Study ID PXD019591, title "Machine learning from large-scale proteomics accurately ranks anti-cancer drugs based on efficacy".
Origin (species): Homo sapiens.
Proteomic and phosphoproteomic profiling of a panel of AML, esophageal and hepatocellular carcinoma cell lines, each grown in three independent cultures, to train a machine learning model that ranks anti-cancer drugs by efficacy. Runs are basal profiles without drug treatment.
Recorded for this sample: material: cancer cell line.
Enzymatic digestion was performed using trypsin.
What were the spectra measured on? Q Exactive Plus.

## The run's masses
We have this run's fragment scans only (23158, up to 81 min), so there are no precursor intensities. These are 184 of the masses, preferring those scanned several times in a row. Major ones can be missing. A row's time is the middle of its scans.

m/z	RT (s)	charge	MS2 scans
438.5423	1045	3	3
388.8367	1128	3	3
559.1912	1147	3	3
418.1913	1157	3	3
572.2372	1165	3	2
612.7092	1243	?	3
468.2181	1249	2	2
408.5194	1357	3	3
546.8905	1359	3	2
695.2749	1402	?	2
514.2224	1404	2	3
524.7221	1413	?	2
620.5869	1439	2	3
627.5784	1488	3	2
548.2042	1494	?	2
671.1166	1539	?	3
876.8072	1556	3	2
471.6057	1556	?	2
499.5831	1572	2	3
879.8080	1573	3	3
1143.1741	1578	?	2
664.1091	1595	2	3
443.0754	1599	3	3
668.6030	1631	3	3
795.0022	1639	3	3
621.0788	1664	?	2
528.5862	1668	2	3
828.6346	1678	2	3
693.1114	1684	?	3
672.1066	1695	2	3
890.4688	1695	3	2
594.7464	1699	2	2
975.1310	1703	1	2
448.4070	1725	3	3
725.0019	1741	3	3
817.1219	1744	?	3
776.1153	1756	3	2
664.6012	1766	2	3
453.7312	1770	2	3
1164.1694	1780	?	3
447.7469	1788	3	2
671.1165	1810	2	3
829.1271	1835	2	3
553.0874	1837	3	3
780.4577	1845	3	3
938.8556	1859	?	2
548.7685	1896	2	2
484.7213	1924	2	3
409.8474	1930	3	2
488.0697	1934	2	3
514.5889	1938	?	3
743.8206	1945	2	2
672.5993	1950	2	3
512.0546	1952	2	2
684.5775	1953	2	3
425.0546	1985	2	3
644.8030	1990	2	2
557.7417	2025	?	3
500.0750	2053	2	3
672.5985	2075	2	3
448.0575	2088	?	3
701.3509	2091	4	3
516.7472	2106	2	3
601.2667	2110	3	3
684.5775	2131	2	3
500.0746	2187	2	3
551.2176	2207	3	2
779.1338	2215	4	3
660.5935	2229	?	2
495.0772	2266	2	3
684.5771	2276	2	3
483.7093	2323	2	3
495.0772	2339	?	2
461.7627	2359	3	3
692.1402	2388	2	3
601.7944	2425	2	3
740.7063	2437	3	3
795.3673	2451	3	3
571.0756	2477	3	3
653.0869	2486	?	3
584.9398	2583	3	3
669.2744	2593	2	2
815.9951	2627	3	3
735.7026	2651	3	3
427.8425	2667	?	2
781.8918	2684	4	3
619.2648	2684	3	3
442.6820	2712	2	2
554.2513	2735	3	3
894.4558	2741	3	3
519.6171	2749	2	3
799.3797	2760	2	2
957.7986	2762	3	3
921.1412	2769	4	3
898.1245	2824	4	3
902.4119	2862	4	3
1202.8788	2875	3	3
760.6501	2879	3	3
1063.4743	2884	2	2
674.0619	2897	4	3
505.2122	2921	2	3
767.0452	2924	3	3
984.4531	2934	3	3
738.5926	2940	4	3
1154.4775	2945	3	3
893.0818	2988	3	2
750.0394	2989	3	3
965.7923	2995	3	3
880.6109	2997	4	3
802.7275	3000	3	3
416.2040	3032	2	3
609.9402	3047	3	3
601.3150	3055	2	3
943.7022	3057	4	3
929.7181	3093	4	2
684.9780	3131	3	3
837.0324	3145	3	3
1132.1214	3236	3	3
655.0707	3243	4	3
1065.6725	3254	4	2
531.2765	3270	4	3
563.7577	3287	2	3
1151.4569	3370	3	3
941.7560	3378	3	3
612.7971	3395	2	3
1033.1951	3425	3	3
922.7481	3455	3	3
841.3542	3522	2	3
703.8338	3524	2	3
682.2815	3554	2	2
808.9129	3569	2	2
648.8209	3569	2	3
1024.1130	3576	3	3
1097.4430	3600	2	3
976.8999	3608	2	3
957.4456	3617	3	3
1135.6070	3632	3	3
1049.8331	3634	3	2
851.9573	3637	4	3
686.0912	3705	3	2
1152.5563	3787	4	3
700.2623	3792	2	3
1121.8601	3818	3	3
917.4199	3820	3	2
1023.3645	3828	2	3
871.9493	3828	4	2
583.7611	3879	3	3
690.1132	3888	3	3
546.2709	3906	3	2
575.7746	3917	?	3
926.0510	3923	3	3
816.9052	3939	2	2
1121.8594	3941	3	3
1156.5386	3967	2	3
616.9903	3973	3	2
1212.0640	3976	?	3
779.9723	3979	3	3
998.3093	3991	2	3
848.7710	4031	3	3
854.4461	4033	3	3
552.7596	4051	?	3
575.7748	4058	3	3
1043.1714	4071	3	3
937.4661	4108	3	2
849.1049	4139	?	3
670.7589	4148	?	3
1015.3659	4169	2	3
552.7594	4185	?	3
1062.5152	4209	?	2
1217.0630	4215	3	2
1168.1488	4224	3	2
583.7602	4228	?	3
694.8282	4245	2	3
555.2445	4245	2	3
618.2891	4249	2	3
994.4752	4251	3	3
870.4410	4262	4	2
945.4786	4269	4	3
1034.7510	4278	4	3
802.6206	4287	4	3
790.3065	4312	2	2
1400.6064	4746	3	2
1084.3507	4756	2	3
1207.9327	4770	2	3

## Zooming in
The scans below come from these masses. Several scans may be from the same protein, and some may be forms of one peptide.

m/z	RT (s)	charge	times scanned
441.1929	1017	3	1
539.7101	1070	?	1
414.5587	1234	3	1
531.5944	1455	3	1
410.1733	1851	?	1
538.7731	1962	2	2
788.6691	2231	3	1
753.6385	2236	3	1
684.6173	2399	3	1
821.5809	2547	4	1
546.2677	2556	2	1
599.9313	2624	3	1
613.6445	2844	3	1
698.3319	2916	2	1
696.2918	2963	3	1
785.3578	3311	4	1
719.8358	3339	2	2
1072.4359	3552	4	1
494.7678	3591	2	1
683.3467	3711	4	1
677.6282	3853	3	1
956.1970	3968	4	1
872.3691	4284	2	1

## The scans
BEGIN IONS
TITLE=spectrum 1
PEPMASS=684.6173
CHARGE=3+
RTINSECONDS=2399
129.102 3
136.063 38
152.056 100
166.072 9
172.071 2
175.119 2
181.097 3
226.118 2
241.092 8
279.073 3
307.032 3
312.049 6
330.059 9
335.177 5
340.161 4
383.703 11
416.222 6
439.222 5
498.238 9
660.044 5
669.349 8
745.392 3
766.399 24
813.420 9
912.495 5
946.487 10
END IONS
What each peak is:
- 766.399: y6
- 383.703: y6^2+
- 946.487: y8-98
- 669.349: y5
- 335.177: y5^2+
- 175.119: y1
Leading candidate: YS[Phospho]PSNGPPQPT[Phospho]PPPHYR - 0.70; or YSPS[Phospho]NGPPQPT[Phospho]PPPHYR - 0.10
Too few site-determining ions to place the modification firmly.
From: Protein CBFA2T3 (CBFA2T3, O75081), if the peptide is right

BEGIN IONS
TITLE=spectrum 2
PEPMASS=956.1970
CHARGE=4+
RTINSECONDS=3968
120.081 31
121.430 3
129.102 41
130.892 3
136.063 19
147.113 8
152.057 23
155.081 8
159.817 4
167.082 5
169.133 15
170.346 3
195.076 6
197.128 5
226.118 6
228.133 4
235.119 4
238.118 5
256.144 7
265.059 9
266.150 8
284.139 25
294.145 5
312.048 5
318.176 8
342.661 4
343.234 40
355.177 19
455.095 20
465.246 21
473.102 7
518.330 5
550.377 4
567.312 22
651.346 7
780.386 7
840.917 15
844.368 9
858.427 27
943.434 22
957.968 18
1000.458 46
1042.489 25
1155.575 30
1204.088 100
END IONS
What each peak is:
- 1000.458: b9
- 129.102: y1-18
- 120.081: immonium F
- 1155.575: y22^2+
- 1042.489: y9
- 943.434: b8
- 465.246: y4
- 957.968: y18^2+
- 840.917: y16^2+
- 844.368: b7
- 147.113: y1
- 318.176: y3
- 780.386: y7
- 651.346: y6
Leading candidate: TPTHEMFVGFT[Phospho]PSPVAQPHPSAGLNVDFESVFGNK - 0.55; or TPTHEMFVGFTPS[Phospho]PVAQPHPSAGLNVDFESVFGNK - 0.35
Too few site-determining ions to place the modification firmly.
From: Phosphatidylinositol-binding clathrin assembly protein (PICALM, Q13492)

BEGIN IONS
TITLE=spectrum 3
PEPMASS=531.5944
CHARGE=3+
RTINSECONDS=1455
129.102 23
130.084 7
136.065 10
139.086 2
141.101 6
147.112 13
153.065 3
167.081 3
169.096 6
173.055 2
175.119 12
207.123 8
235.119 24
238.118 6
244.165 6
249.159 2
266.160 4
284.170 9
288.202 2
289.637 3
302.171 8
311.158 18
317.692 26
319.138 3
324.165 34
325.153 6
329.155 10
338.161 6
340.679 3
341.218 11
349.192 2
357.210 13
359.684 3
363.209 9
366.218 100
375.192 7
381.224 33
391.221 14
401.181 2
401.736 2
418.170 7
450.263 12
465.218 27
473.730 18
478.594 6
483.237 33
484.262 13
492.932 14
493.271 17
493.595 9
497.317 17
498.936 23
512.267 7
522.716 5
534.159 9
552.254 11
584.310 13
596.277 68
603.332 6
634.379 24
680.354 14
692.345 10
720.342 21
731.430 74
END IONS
What each peak is: none made
Leading candidate: no peptide assigned

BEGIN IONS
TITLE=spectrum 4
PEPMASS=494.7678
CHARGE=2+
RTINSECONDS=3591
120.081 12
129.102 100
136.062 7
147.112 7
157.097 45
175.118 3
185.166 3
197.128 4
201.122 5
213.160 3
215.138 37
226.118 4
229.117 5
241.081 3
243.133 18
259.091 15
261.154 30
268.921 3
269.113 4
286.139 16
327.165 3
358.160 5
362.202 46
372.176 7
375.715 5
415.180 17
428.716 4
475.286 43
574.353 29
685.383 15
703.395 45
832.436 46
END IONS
What each peak is:
- 129.102: a1
- 362.202: y3
- 832.436: y7
- 703.395: y6
- 157.097: b1
- 475.286: y4
- 215.138: int(LT)
- 261.154: y2
- 574.353: y5
- 415.180: b3
- 286.139: b2
- 685.383: y6-18
- 259.091: int(EE)
- 147.112: y1
- 229.117: int(EV)
- 201.122: int(EV-28)
- 358.160: int(EEV)
- 197.128: int(LT-18)
- 241.081: int(EE-18)
- 213.160: int(VL)
Leading candidate: [Carbamyl]-LEEVLTNK - 0.85
From: Glutathione S-transferase omega-1 (GSTO1, P78417)

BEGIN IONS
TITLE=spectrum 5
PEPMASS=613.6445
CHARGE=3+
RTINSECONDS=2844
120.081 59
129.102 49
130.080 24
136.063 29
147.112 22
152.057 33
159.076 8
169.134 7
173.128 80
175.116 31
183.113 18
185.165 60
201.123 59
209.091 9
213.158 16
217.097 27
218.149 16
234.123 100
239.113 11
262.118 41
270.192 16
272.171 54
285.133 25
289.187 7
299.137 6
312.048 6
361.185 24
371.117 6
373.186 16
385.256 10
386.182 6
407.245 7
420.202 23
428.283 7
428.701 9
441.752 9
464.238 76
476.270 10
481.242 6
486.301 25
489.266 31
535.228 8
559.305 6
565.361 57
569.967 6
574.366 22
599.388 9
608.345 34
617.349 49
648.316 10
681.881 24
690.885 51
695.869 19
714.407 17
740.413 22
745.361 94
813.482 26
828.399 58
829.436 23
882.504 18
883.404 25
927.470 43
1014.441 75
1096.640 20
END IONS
What each peak is:
- 234.123: a2
- 120.081: immonium F
- 201.123: y2-17
- 690.885: y13-98^2+
- 129.102: y1-18
- 617.349: y12-98^2+
- 262.118: b2
- 489.266: y5
- 813.482: y8
- 361.185: b3
- 740.413: y14-98^2+
- 147.112: y1
- 1096.640: y11-98
- 882.504: y9-98
- 218.149: y2
- 441.752: y9-98^2+
- 289.187: y3
- 407.245: y8^2+
- 386.182: int(FHT)
Leading candidate: NFVFHTLS[Phospho]PVKAEAAK - 0.98
From: Claspin (CLSPN, Q9HAW4)

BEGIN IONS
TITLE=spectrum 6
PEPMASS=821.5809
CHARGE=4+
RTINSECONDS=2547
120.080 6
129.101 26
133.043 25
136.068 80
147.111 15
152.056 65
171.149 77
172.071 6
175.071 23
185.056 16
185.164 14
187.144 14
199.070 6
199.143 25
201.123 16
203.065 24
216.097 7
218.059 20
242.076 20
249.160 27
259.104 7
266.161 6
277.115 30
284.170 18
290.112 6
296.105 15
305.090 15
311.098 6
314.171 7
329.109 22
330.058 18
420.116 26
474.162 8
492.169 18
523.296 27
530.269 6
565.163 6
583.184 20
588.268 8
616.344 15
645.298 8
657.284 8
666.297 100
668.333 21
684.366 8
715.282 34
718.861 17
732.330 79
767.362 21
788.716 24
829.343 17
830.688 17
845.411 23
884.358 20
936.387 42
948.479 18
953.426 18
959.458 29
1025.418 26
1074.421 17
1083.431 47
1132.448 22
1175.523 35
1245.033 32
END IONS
What each peak is:
- 732.330: y6
- 1175.523: y10
- 959.458: y8
- 129.101: y1-18
- 420.116: b4
- 133.043: immonium C(cam)
- 203.065: b2
- 175.071: a2
- 845.411: y7
- 668.333: y6-64
- 242.076: b3-18
- 583.184: b5
- 284.170: y2
- 185.056: b2-18
- 147.111: y1
- 305.090: int(SGC[Carbamidomethyl])
- 588.268: y10^2+
- 645.298: y5
- 259.104: int(GNS)
- 565.163: b5-18
- 266.161: y2-18
- 530.269: y4
Leading candidate: DSGC[Carbamidomethyl]YISS[Phospho]GNSDNGKEDLESENLSDM[Oxidation]VHK - 0.35; or DSGC[Carbamidomethyl]YIS[Phospho]SGNSDNGKEDLESENLSDM[Oxidation]VHK - 0.30; or DSGC[Carbamidomethyl]YISSGNS[Phospho]DNGKEDLESENLSDM[Oxidation]VHK - 0.25
Too few site-determining ions to place the modification firmly.
From: SAM domain-containing protein SAMSN-1 (SAMSN1, Q9NSI8)

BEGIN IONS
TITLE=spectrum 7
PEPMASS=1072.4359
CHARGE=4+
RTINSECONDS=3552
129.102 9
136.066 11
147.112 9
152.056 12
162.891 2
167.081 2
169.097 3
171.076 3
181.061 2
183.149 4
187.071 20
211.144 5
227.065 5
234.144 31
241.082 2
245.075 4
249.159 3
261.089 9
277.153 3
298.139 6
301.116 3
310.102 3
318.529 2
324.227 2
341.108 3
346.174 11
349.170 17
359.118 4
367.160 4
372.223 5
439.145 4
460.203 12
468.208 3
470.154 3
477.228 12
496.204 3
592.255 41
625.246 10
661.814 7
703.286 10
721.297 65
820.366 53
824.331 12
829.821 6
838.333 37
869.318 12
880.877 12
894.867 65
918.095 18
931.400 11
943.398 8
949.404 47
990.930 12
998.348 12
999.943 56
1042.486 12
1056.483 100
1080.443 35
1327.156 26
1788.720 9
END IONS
What each peak is:
- 1056.483: b20^2+
- 721.297: y6
- 894.867: b17^2+
- 999.943: b19^2+
- 820.366: y7
- 949.404: y8
- 592.255: y5
- 838.333: b16^2+
- 1080.443: y9
- 234.144: y2
- 187.071: int(GE)
- 349.170: y3
- 460.203: y4-17
- 990.930: b19-18^2+
- 477.228: y4
- 931.400: y8-18
- 703.286: y6-18
- 1788.720: b17
- 261.089: int(EM)
- 129.102: y1-18
- 147.112: y1
- 943.398: b18^2+
- 298.139: int(PAE)
- 829.821: b16-17^2+
- 211.144: int(LP)
- 227.065: int(ED-18)
- 359.118: int(DQD)
- 183.149: int(LP-28)
- 245.075: int(ED)
- 169.097: int(PA)
- 171.076: b2
- 324.227: int(LPL)
Leading candidate: [Acetyl]-AGEGDQQDAAHNMGNHLPLLPAES[Phospho]EEEDEMEVEDQDSK - 0.90
From: Protein cereblon (CRBN, Q96SW2)

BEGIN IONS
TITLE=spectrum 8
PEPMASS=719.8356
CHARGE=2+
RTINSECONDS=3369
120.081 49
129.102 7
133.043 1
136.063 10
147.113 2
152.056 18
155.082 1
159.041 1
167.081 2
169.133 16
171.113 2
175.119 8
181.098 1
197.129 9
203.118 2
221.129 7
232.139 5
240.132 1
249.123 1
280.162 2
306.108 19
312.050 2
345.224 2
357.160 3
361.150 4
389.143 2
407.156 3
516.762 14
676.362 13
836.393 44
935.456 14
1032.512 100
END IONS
What each peak is:
- 1032.512: y9
- 120.081: immonium F
- 836.393: y7
- 306.108: b2
- 169.133: int(PV-28)
- 935.456: y8
- 516.762: y9^2+
- 676.362: y6
- 197.129: int(PV)
- 175.119: y1
- 221.129: int(FT-28)
- 232.139: y2
- 361.150: int(VC[Carbamidomethyl]T)
- 407.156: b3
- 357.160: int(PVC[Carbamidomethyl])
- 389.143: b3-18
- 345.224: y3
- 171.113: int(LG)
- 249.123: int(FT)
- 133.043: immonium C(cam)
- 159.041: b1
Leading candidate: [Carbamyl]-DFTPVC[Carbamidomethyl]TTELGR - 0.85
From: Peroxiredoxin-6 (PRDX6, P30041)

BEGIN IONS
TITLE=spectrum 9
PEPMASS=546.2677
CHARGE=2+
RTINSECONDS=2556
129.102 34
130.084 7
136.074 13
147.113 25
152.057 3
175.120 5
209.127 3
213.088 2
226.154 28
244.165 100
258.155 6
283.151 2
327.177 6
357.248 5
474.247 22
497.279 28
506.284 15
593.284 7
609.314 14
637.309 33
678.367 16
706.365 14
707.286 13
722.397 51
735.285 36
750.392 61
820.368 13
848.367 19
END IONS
What each peak is:
- 244.165: y2
- 750.392: b6-98
- 735.285: b5
- 129.102: y1-18
- 637.309: b5-98
- 497.279: p-98^2+
- 226.154: y2-18
- 147.113: y1
- 474.247: b4-98
- 848.367: b6
- 820.368: a6
- 136.074: immonium Y
- 707.286: a5
- 130.084: y1-17
- 327.177: b3-98
- 258.155: b2
- 357.248: y3
Leading candidate: RTS[Phospho]FYLPK - 0.95
From: Ras association domain-containing protein 1 (RASSF1, Q9NS23)

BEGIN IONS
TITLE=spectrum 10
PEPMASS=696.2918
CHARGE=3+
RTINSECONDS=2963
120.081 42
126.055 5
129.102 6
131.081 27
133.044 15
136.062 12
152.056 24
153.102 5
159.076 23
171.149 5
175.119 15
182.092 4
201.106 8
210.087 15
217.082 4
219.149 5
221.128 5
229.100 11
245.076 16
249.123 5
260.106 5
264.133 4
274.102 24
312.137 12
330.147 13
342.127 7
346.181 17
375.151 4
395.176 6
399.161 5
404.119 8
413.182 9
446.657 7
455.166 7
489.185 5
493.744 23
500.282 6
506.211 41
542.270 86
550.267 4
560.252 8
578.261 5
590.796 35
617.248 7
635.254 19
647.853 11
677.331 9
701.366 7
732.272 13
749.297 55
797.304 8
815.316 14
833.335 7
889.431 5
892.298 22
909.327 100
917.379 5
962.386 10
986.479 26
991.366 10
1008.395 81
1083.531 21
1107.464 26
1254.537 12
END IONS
What each peak is:
- 909.327: y7
- 1008.395: y8
- 749.297: y6
- 120.081: immonium F
- 506.211: y4
- 131.081: a2
- 1107.464: y9
- 274.102: b3
- 159.076: b2
- 892.298: y7-17
- 635.254: y5
- 346.181: y3
- 245.076: int(DE)
- 175.119: y1
- 133.044: immonium C(cam)
- 815.316: b8-18
- 732.272: y6-17
- 330.147: int(PMT)
- 312.137: int(PMT-18)
- 1254.537: y10
- 229.100: int(PM)
- 991.366: y8-17
- 962.386: b9-18
- 677.331: int(PMTTFV)
- 201.106: int(PM-28)
- 404.119: int(C[Carbamidomethyl]NE)
- 833.335: b8
- 455.166: y7^2+
- 617.248: y5-18
- 446.657: y7-17^2+
- 342.127: int(DEP)
- 221.128: int(TF-28)
- 489.185: y4-17
- 249.123: int(TF)
- 260.106: int(VC[Carbamidomethyl])
- 578.261: int(PMTTF)
- 375.151: y6^2+
- 217.082: int(DE-28)
Leading candidate: SADEPMTTFVVC[Carbamidomethyl]NEC[Carbamidomethyl]GNR - 0.99
From: Transcription elongation factor A protein 1 (TCEA1, P23193)

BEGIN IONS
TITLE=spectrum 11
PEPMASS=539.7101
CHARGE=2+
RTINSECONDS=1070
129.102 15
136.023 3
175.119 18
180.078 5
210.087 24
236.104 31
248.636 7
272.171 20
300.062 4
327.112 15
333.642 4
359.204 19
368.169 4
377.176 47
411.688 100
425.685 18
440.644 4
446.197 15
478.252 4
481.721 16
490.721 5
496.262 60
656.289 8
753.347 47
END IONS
What each peak is:
- 411.688: y7-98^2+
- 496.262: y4
- 377.176: y6^2+
- 753.347: y6
- 272.171: y2
- 359.204: y3
- 175.119: y1
- 656.289: y5
- 248.636: y4^2+
- 490.721: p-98^2+
- 478.252: y4-18
- 368.169: y6-18^2+
Leading candidate: ASS[Phospho]PC[Carbamidomethyl]HSPR - 0.98
From: Kinesin-like protein KIF18B (KIF18B, Q86Y91)

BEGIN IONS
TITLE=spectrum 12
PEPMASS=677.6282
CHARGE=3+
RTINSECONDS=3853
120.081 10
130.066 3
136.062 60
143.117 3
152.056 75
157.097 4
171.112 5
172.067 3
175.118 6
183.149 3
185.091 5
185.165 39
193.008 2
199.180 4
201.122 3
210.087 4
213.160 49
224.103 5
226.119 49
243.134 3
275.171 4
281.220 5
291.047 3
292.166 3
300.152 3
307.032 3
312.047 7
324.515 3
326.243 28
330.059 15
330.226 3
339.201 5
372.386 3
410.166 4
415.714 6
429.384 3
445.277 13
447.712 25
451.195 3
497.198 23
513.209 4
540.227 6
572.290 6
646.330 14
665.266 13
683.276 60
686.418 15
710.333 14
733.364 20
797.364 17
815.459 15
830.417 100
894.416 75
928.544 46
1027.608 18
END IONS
What each peak is:
- 830.417: y8-64
- 894.416: y8
- 447.712: y8^2+
- 733.364: y7-64
- 797.364: y7
- 646.330: y6-64
- 710.333: y6
- 175.118: y1
- 540.227: y4
- 415.714: y8-64^2+
Leading candidate: S[Phospho]TSEGAWPQLPSGLSM[Oxidation]MR - 0.40; or S[Phospho]TSEGAWPQLPSGLSMM[Oxidation]R - 0.25; or STS[Phospho]EGAWPQLPSGLSM[Oxidation]MR - 0.15; or ST[Phospho]SEGAWPQLPSGLSM[Oxidation]MR - 0.10
Too few site-determining ions to place the modification firmly.
From: Gasdermin-D (GSDMD, P57764)

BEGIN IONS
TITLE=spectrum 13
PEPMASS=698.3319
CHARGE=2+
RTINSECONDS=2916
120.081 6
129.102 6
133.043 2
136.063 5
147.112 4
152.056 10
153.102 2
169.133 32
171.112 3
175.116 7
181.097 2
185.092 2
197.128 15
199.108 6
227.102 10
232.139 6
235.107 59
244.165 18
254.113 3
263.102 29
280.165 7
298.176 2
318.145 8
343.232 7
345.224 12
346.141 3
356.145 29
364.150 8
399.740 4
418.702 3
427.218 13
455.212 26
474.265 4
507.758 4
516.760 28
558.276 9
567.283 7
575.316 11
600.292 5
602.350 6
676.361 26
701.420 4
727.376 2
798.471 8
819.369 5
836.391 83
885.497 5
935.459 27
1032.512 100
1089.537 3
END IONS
Relative to scan 8, this peptide measures about 43.01 Da lighter. Shared peaks include that scan's y1, y2, y3, y6, y7, y8, y9 and y9^2+. Shifted by that mass: that scan's b2 to 263.102, b3 to 364.150.
What each peak is:
- 1032.512: y9
- 836.391: y7
- 235.107: a2
- 169.133: int(PV-28)
- 263.102: b2
- 516.760: y9^2+
- 935.459: y8
- 676.361: y6
- 197.128: int(PV)
- 345.224: y3
- 575.316: y5
- 558.276: y10-18^2+
- 364.150: b3
- 567.283: y10^2+
- 175.116: y1
- 280.165: int(TPV-18)
- 232.139: y2
- 199.108: int(TP)
- 120.081: immonium F
- 819.369: y7-17
- 474.265: y4
- 507.758: y9-18^2+
- 171.112: int(LG)
- 346.141: b3-18
- 418.702: y7^2+
- 181.097: int(TP-18)
- 298.176: int(TPV)
- 133.043: immonium C(cam)
Leading candidate: DFTPVC[Carbamidomethyl]TTELGR - 0.99
From: Peroxiredoxin-6 (PRDX6, P30041)

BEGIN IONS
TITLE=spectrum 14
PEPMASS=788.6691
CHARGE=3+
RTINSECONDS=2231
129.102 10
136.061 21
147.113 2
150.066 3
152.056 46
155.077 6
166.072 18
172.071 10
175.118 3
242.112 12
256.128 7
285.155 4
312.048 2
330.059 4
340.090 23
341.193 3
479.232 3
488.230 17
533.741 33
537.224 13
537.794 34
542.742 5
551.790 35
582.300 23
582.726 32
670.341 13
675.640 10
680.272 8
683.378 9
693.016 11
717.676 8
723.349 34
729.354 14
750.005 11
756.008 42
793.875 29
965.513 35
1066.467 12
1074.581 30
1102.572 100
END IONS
What each peak is:
- 1102.572: b11
- 756.008: p-98^3+
- 965.513: b10
- 551.790: b11^2+
- 582.726: y11-98^2+
- 1074.581: a11
- 793.875: b16-98^2+
- 582.300: y6-98
- 670.341: b14-18^2+
- 242.112: y3-18
- 172.071: b2
- 683.378: b6
- 680.272: y6
- 256.128: int(PGT)
- 285.155: b3
Leading candidate: GNLELRPGGAHPGTC[Carbamidomethyl]S[Phospho]PS[Phospho]RPGS - 0.40; or GNLELRPGGAHPGTC[Carbamidomethyl]S[Phospho]PSRPGS[Phospho] - 0.20; or GNLELRPGGAHPGT[Phospho]C[Carbamidomethyl]SPSRPGS[Phospho] - 0.15; or GNLELRPGGAHPGT[Phospho]C[Carbamidomethyl]SPS[Phospho]RPGS - 0.15
Too few site-determining ions to place the modification firmly.
From: CDK5 regulatory subunit-associated protein 2 (CDK5RAP2, Q96SN8)

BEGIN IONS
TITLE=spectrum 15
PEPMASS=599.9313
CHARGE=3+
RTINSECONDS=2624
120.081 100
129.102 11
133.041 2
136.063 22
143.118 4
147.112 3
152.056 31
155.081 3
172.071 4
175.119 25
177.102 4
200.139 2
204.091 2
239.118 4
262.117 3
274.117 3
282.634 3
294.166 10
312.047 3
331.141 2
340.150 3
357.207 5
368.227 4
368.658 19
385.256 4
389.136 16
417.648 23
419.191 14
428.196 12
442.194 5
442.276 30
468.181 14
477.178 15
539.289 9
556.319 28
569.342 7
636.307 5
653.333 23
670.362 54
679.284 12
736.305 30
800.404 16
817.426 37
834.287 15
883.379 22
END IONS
What each peak is:
- 120.081: immonium F
- 670.362: y6
- 817.426: y7
- 442.276: y4
- 736.305: b7-98
- 556.319: y5
- 175.119: y1
- 653.333: y6-17
- 417.648: b7^2+
- 883.379: b8-98
- 368.658: b7-98^2+
- 800.404: y7-17
- 389.136: b6^2+
- 834.287: b7
- 679.284: b6-98
- 294.166: b2
- 539.289: y5-17
- 442.194: b8-98^2+
- 385.256: y3
- 172.071: int(NG)
- 239.118: b4-98^2+
- 368.227: y3-17
- 340.150: b6-98^2+
- 282.634: b5-98^2+
- 155.081: int(GP)
- 262.117: int(FN)
Leading candidate: RHNS[Phospho]SDGFFNNGPLR - 0.75; or RHNSS[Phospho]DGFFNNGPLR - 0.20
Too few site-determining ions to place the modification firmly.
From: Vasculin-like protein 1 (GPBP1L1, Q9HC44)

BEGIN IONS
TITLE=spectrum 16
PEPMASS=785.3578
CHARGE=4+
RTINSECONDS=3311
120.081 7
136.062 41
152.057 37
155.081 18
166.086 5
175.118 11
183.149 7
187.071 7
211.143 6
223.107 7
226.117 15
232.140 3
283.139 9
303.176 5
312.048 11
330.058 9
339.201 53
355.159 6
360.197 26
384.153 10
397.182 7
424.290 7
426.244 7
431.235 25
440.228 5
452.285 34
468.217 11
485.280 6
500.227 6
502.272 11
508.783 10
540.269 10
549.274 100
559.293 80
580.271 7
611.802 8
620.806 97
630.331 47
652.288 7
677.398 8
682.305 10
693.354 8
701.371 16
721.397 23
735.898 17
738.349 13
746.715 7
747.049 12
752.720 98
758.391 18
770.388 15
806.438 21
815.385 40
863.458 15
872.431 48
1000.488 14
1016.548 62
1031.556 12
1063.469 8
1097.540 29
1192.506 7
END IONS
What each peak is:
- 549.274: y15^2+
- 559.293: y7
- 339.201: b3
- 872.431: y12
- 630.331: y8
- 452.285: b4
- 1097.540: y15
- 360.197: y4
- 431.235: y5
- 806.438: b8
- 155.081: int(PG)
- 758.391: y10
- 701.371: y9
- 226.117: int(PGA)
- 863.458: b9
- 1000.488: y14
- 1031.556: b11
- 175.118: y1
- 502.272: y6
- 283.139: int(PGAG)
- 677.398: b7
- 397.182: int(PGAGGG)
- 424.290: a4
- 183.149: a2
- 187.071: int(EG)
- 211.143: b2
- 355.159: int(PGAE)
- 303.176: y3
- 232.140: y2
Leading candidate: PLQLPGAEGPAIS[Phospho]DGEEGGGEPGAGGGAAGAAGAGR - 0.99
From: La-related protein 1 (LARP1, Q6PKG0)

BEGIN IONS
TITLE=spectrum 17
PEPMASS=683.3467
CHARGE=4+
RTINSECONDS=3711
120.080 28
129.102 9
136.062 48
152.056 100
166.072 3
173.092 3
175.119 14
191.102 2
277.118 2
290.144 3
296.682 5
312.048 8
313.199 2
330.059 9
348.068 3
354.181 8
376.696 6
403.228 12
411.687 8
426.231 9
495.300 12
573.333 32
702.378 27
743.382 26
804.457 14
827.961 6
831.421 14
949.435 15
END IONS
What each peak is:
- 573.333: y5
- 120.080: immonium F
- 702.378: y6
- 743.382: y13^2+
- 949.435: b8
- 831.421: y7
- 175.119: y1
- 403.228: y3
- 495.300: b5-98
- 129.102: a2
- 426.231: b8-98^2+
- 376.696: b7-98^2+
- 827.961: b16-98^2+
- 296.682: b6-98^2+
- 290.144: y2
- 313.199: b3
- 277.118: int(EF)
Leading candidate: VGRLS[Phospho]PC[Carbamidomethyl]VPAKPPLAEFEEGLLDR - 0.99
From: NGFI-A-binding protein 2 (NAB2, Q15742)

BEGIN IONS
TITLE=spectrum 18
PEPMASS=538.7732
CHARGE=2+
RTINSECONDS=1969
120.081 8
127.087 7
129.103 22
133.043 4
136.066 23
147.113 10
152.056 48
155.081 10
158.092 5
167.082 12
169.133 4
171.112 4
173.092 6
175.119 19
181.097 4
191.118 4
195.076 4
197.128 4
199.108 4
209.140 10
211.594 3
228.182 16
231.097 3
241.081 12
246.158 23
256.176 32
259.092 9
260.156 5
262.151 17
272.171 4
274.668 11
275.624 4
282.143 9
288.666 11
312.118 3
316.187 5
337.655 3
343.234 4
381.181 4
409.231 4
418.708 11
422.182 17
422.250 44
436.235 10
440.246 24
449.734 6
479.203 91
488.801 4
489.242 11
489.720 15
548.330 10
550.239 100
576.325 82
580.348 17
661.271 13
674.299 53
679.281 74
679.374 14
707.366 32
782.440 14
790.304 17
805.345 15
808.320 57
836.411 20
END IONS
What each peak is: none made
Leading candidate: no confident match

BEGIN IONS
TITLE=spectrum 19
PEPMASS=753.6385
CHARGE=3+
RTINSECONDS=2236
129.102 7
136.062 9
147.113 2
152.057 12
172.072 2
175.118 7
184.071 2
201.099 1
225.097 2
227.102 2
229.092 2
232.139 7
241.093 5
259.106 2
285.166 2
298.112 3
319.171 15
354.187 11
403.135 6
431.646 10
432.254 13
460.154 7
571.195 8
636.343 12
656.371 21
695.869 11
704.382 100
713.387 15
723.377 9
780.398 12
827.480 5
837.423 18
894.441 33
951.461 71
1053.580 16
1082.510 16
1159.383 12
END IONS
What each peak is:
- 951.461: y11
- 894.441: y10
- 837.423: y9
- 1082.510: y12
- 319.171: y3
- 432.254: y4
- 780.398: y8
- 636.343: y6
- 1159.383: b16-18
- 431.646: b11^2+
- 723.377: y7
- 175.118: y1
- 460.154: b12^2+
- 232.139: y2
- 403.135: b10^2+
- 172.072: int(GGG)
- 229.092: int(GGGG)
- 225.097: b2
Leading candidate: HSS[Phospho]GGGGGGAGGGGGSMGGGGSGFISGR - 0.90; or HS[Phospho]SGGGGGGAGGGGGSMGGGGSGFISGR - 0.10
Too few site-determining ions to place the modification firmly.
From: Protein AF-17 (MLLT6, P55198)

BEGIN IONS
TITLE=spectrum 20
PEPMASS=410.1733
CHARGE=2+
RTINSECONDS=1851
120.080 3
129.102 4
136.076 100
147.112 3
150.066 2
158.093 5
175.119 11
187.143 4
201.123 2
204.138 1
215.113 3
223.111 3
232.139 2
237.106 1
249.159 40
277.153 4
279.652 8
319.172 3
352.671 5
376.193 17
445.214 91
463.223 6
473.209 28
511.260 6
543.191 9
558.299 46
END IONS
What each peak is:
- 136.076: immonium Y
- 445.214: y5-98
- 558.299: y6-98
- 249.159: a2
- 376.193: y4
- 175.119: y1
- 543.191: y5
- 279.652: y6-98^2+
- 158.093: y1-17
- 277.153: b2
- 223.111: y5-98^2+
- 319.172: y3
- 215.113: y2-17
- 232.139: y2
Leading candidate: YLS[Phospho]GSGR - 0.99
From: Brefeldin A-inhibited guanine nucleotide-exchange protein 2 (ARFGEF2, Q9Y6D5)

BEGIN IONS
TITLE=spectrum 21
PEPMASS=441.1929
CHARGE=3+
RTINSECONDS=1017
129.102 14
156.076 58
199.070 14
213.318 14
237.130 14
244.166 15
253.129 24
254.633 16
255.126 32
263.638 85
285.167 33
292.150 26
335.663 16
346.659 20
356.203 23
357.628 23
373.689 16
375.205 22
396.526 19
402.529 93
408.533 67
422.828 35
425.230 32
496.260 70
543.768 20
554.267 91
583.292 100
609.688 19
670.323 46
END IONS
What each peak is:
- 583.292: y5
- 554.267: b5-98
- 496.260: y4
- 408.533: p-98^3+
- 156.076: y1
- 670.323: y6
- 285.167: b2
- 425.230: b4-98
- 292.150: y5^2+
- 253.129: y2
- 356.203: b3
- 335.663: y6^2+
Leading candidate: RQAS[Phospho]ESSSRPH - 0.99
From: Uridine-cytidine kinase 2 (UCK2, Q9BZX2)

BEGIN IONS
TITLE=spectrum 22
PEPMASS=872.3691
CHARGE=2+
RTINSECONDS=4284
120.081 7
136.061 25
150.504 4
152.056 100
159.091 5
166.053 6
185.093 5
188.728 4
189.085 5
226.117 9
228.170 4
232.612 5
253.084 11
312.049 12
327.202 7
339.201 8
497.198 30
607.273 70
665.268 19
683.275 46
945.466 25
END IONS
What each peak is:
- 607.273: y6
- 945.466: y9
- 253.084: y2
- 339.201: int(PQL)
- 166.053: y1
- 189.085: b2
- 159.091: immonium W
Leading candidate: STS[Phospho]EGAWPQLPSGLSM[Oxidation] - 0.45; or S[Phospho]TSEGAWPQLPSGLSM[Oxidation] - 0.10; or ST[Phospho]SEGAWPQLPSGLSM[Oxidation] - 0.05
Too few site-determining ions to place the modification firmly.
From: Gasdermin-D (GSDMD, P57764), if the peptide is right

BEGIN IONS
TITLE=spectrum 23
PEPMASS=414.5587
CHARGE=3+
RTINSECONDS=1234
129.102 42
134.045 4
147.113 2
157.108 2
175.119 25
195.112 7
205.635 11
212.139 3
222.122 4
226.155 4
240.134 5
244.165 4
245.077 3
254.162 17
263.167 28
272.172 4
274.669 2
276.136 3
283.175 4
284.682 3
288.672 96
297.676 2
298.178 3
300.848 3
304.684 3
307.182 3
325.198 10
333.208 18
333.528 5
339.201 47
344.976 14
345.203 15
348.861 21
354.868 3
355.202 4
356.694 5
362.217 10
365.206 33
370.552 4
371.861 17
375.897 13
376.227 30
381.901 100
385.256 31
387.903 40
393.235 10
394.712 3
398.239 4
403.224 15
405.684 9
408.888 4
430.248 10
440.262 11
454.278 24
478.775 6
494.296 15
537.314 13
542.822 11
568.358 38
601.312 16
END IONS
What each peak is:
- 381.901: p-98^3+
- 288.672: b5-98^2+
- 129.102: y1-18
- 568.358: y5
- 454.278: y4-17
- 254.162: b2
- 494.296: y9-98^2+
- 205.635: b3^2+
- 393.235: b3-17
- 325.198: int(PAR)
- 244.165: y2
- 226.155: y2-18
- 408.888: p-17^3+
- 284.682: y5^2+
- 147.113: y1
Leading candidate: RPRPS[Phospho]PARPK - 0.99
From: La-related protein 1 (LARP1, Q6PKG0)

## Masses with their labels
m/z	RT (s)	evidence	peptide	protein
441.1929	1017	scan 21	RQAS[Phospho]ESSSRPH	UCK2
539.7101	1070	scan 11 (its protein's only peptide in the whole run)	ASS[Phospho]PC[Carbamidomethyl]HSPR	KIF18B (rests on one peptide)
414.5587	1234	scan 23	RPRPS[Phospho]PARPK	LARP1
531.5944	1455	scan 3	no label	-
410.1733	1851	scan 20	YLS[Phospho]GSGR	ARFGEF2
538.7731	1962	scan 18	no label	-
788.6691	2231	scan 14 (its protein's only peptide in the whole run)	GNLELRPGGAHPGTC[Carbamidomethyl]S[Phospho]PS[Phospho]RPGS (site uncertain)	CDK5RAP2 (rests on one peptide)
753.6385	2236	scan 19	HSS[Phospho]GGGGGGAGGGGGSMGGGGSGFISGR (site uncertain)	MLLT6
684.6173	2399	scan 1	YS[Phospho]PSNGPPQPT[Phospho]PPPHYR (uncertain)	CBFA2T3, if the peptide is right
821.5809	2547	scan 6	DSGC[Carbamidomethyl]YISS[Phospho]GNSDNGKEDLESENLSDM[Oxidation]VHK (site uncertain)	SAMSN1
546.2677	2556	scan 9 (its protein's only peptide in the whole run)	RTS[Phospho]FYLPK	RASSF1 (rests on one peptide)
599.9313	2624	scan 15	RHNS[Phospho]SDGFFNNGPLR (site uncertain)	GPBP1L1
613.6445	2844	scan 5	NFVFHTLS[Phospho]PVKAEAAK	CLSPN
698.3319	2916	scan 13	DFTPVC[Carbamidomethyl]TTELGR	PRDX6
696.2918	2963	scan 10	SADEPMTTFVVC[Carbamidomethyl]NEC[Carbamidomethyl]GNR	TCEA1
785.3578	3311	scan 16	PLQLPGAEGPAIS[Phospho]DGEEGGGEPGAGGGAAGAAGAGR	LARP1
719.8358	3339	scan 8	[Carbamyl]-DFTPVC[Carbamidomethyl]TTELGR	PRDX6
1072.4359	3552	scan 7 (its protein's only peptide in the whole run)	[Acetyl]-AGEGDQQDAAHNMGNHLPLLPAES[Phospho]EEEDEMEVEDQDSK	CRBN (rests on one peptide)
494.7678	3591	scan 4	[Carbamyl]-LEEVLTNK	GSTO1
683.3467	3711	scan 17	VGRLS[Phospho]PC[Carbamidomethyl]VPAKPPLAEFEEGLLDR	NAB2
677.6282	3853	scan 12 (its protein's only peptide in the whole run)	S[Phospho]TSEGAWPQLPSGLSM[Oxidation]MR (site uncertain)	GSDMD (rests on one peptide)
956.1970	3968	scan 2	TPTHEMFVGFT[Phospho]PSPVAQPHPSAGLNVDFESVFGNK (site uncertain)	PICALM
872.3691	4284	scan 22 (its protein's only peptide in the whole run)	STS[Phospho]EGAWPQLPSGLSM[Oxidation] (only a guess)	GSDMD, if the peptide is right (rests on one peptide)

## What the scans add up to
- Scans 16 and 23: 2 peptides of La-related protein 1 (LARP1, Q6PKG0). These scans cover residues 78-113 and 563-572 of its 1096 residues.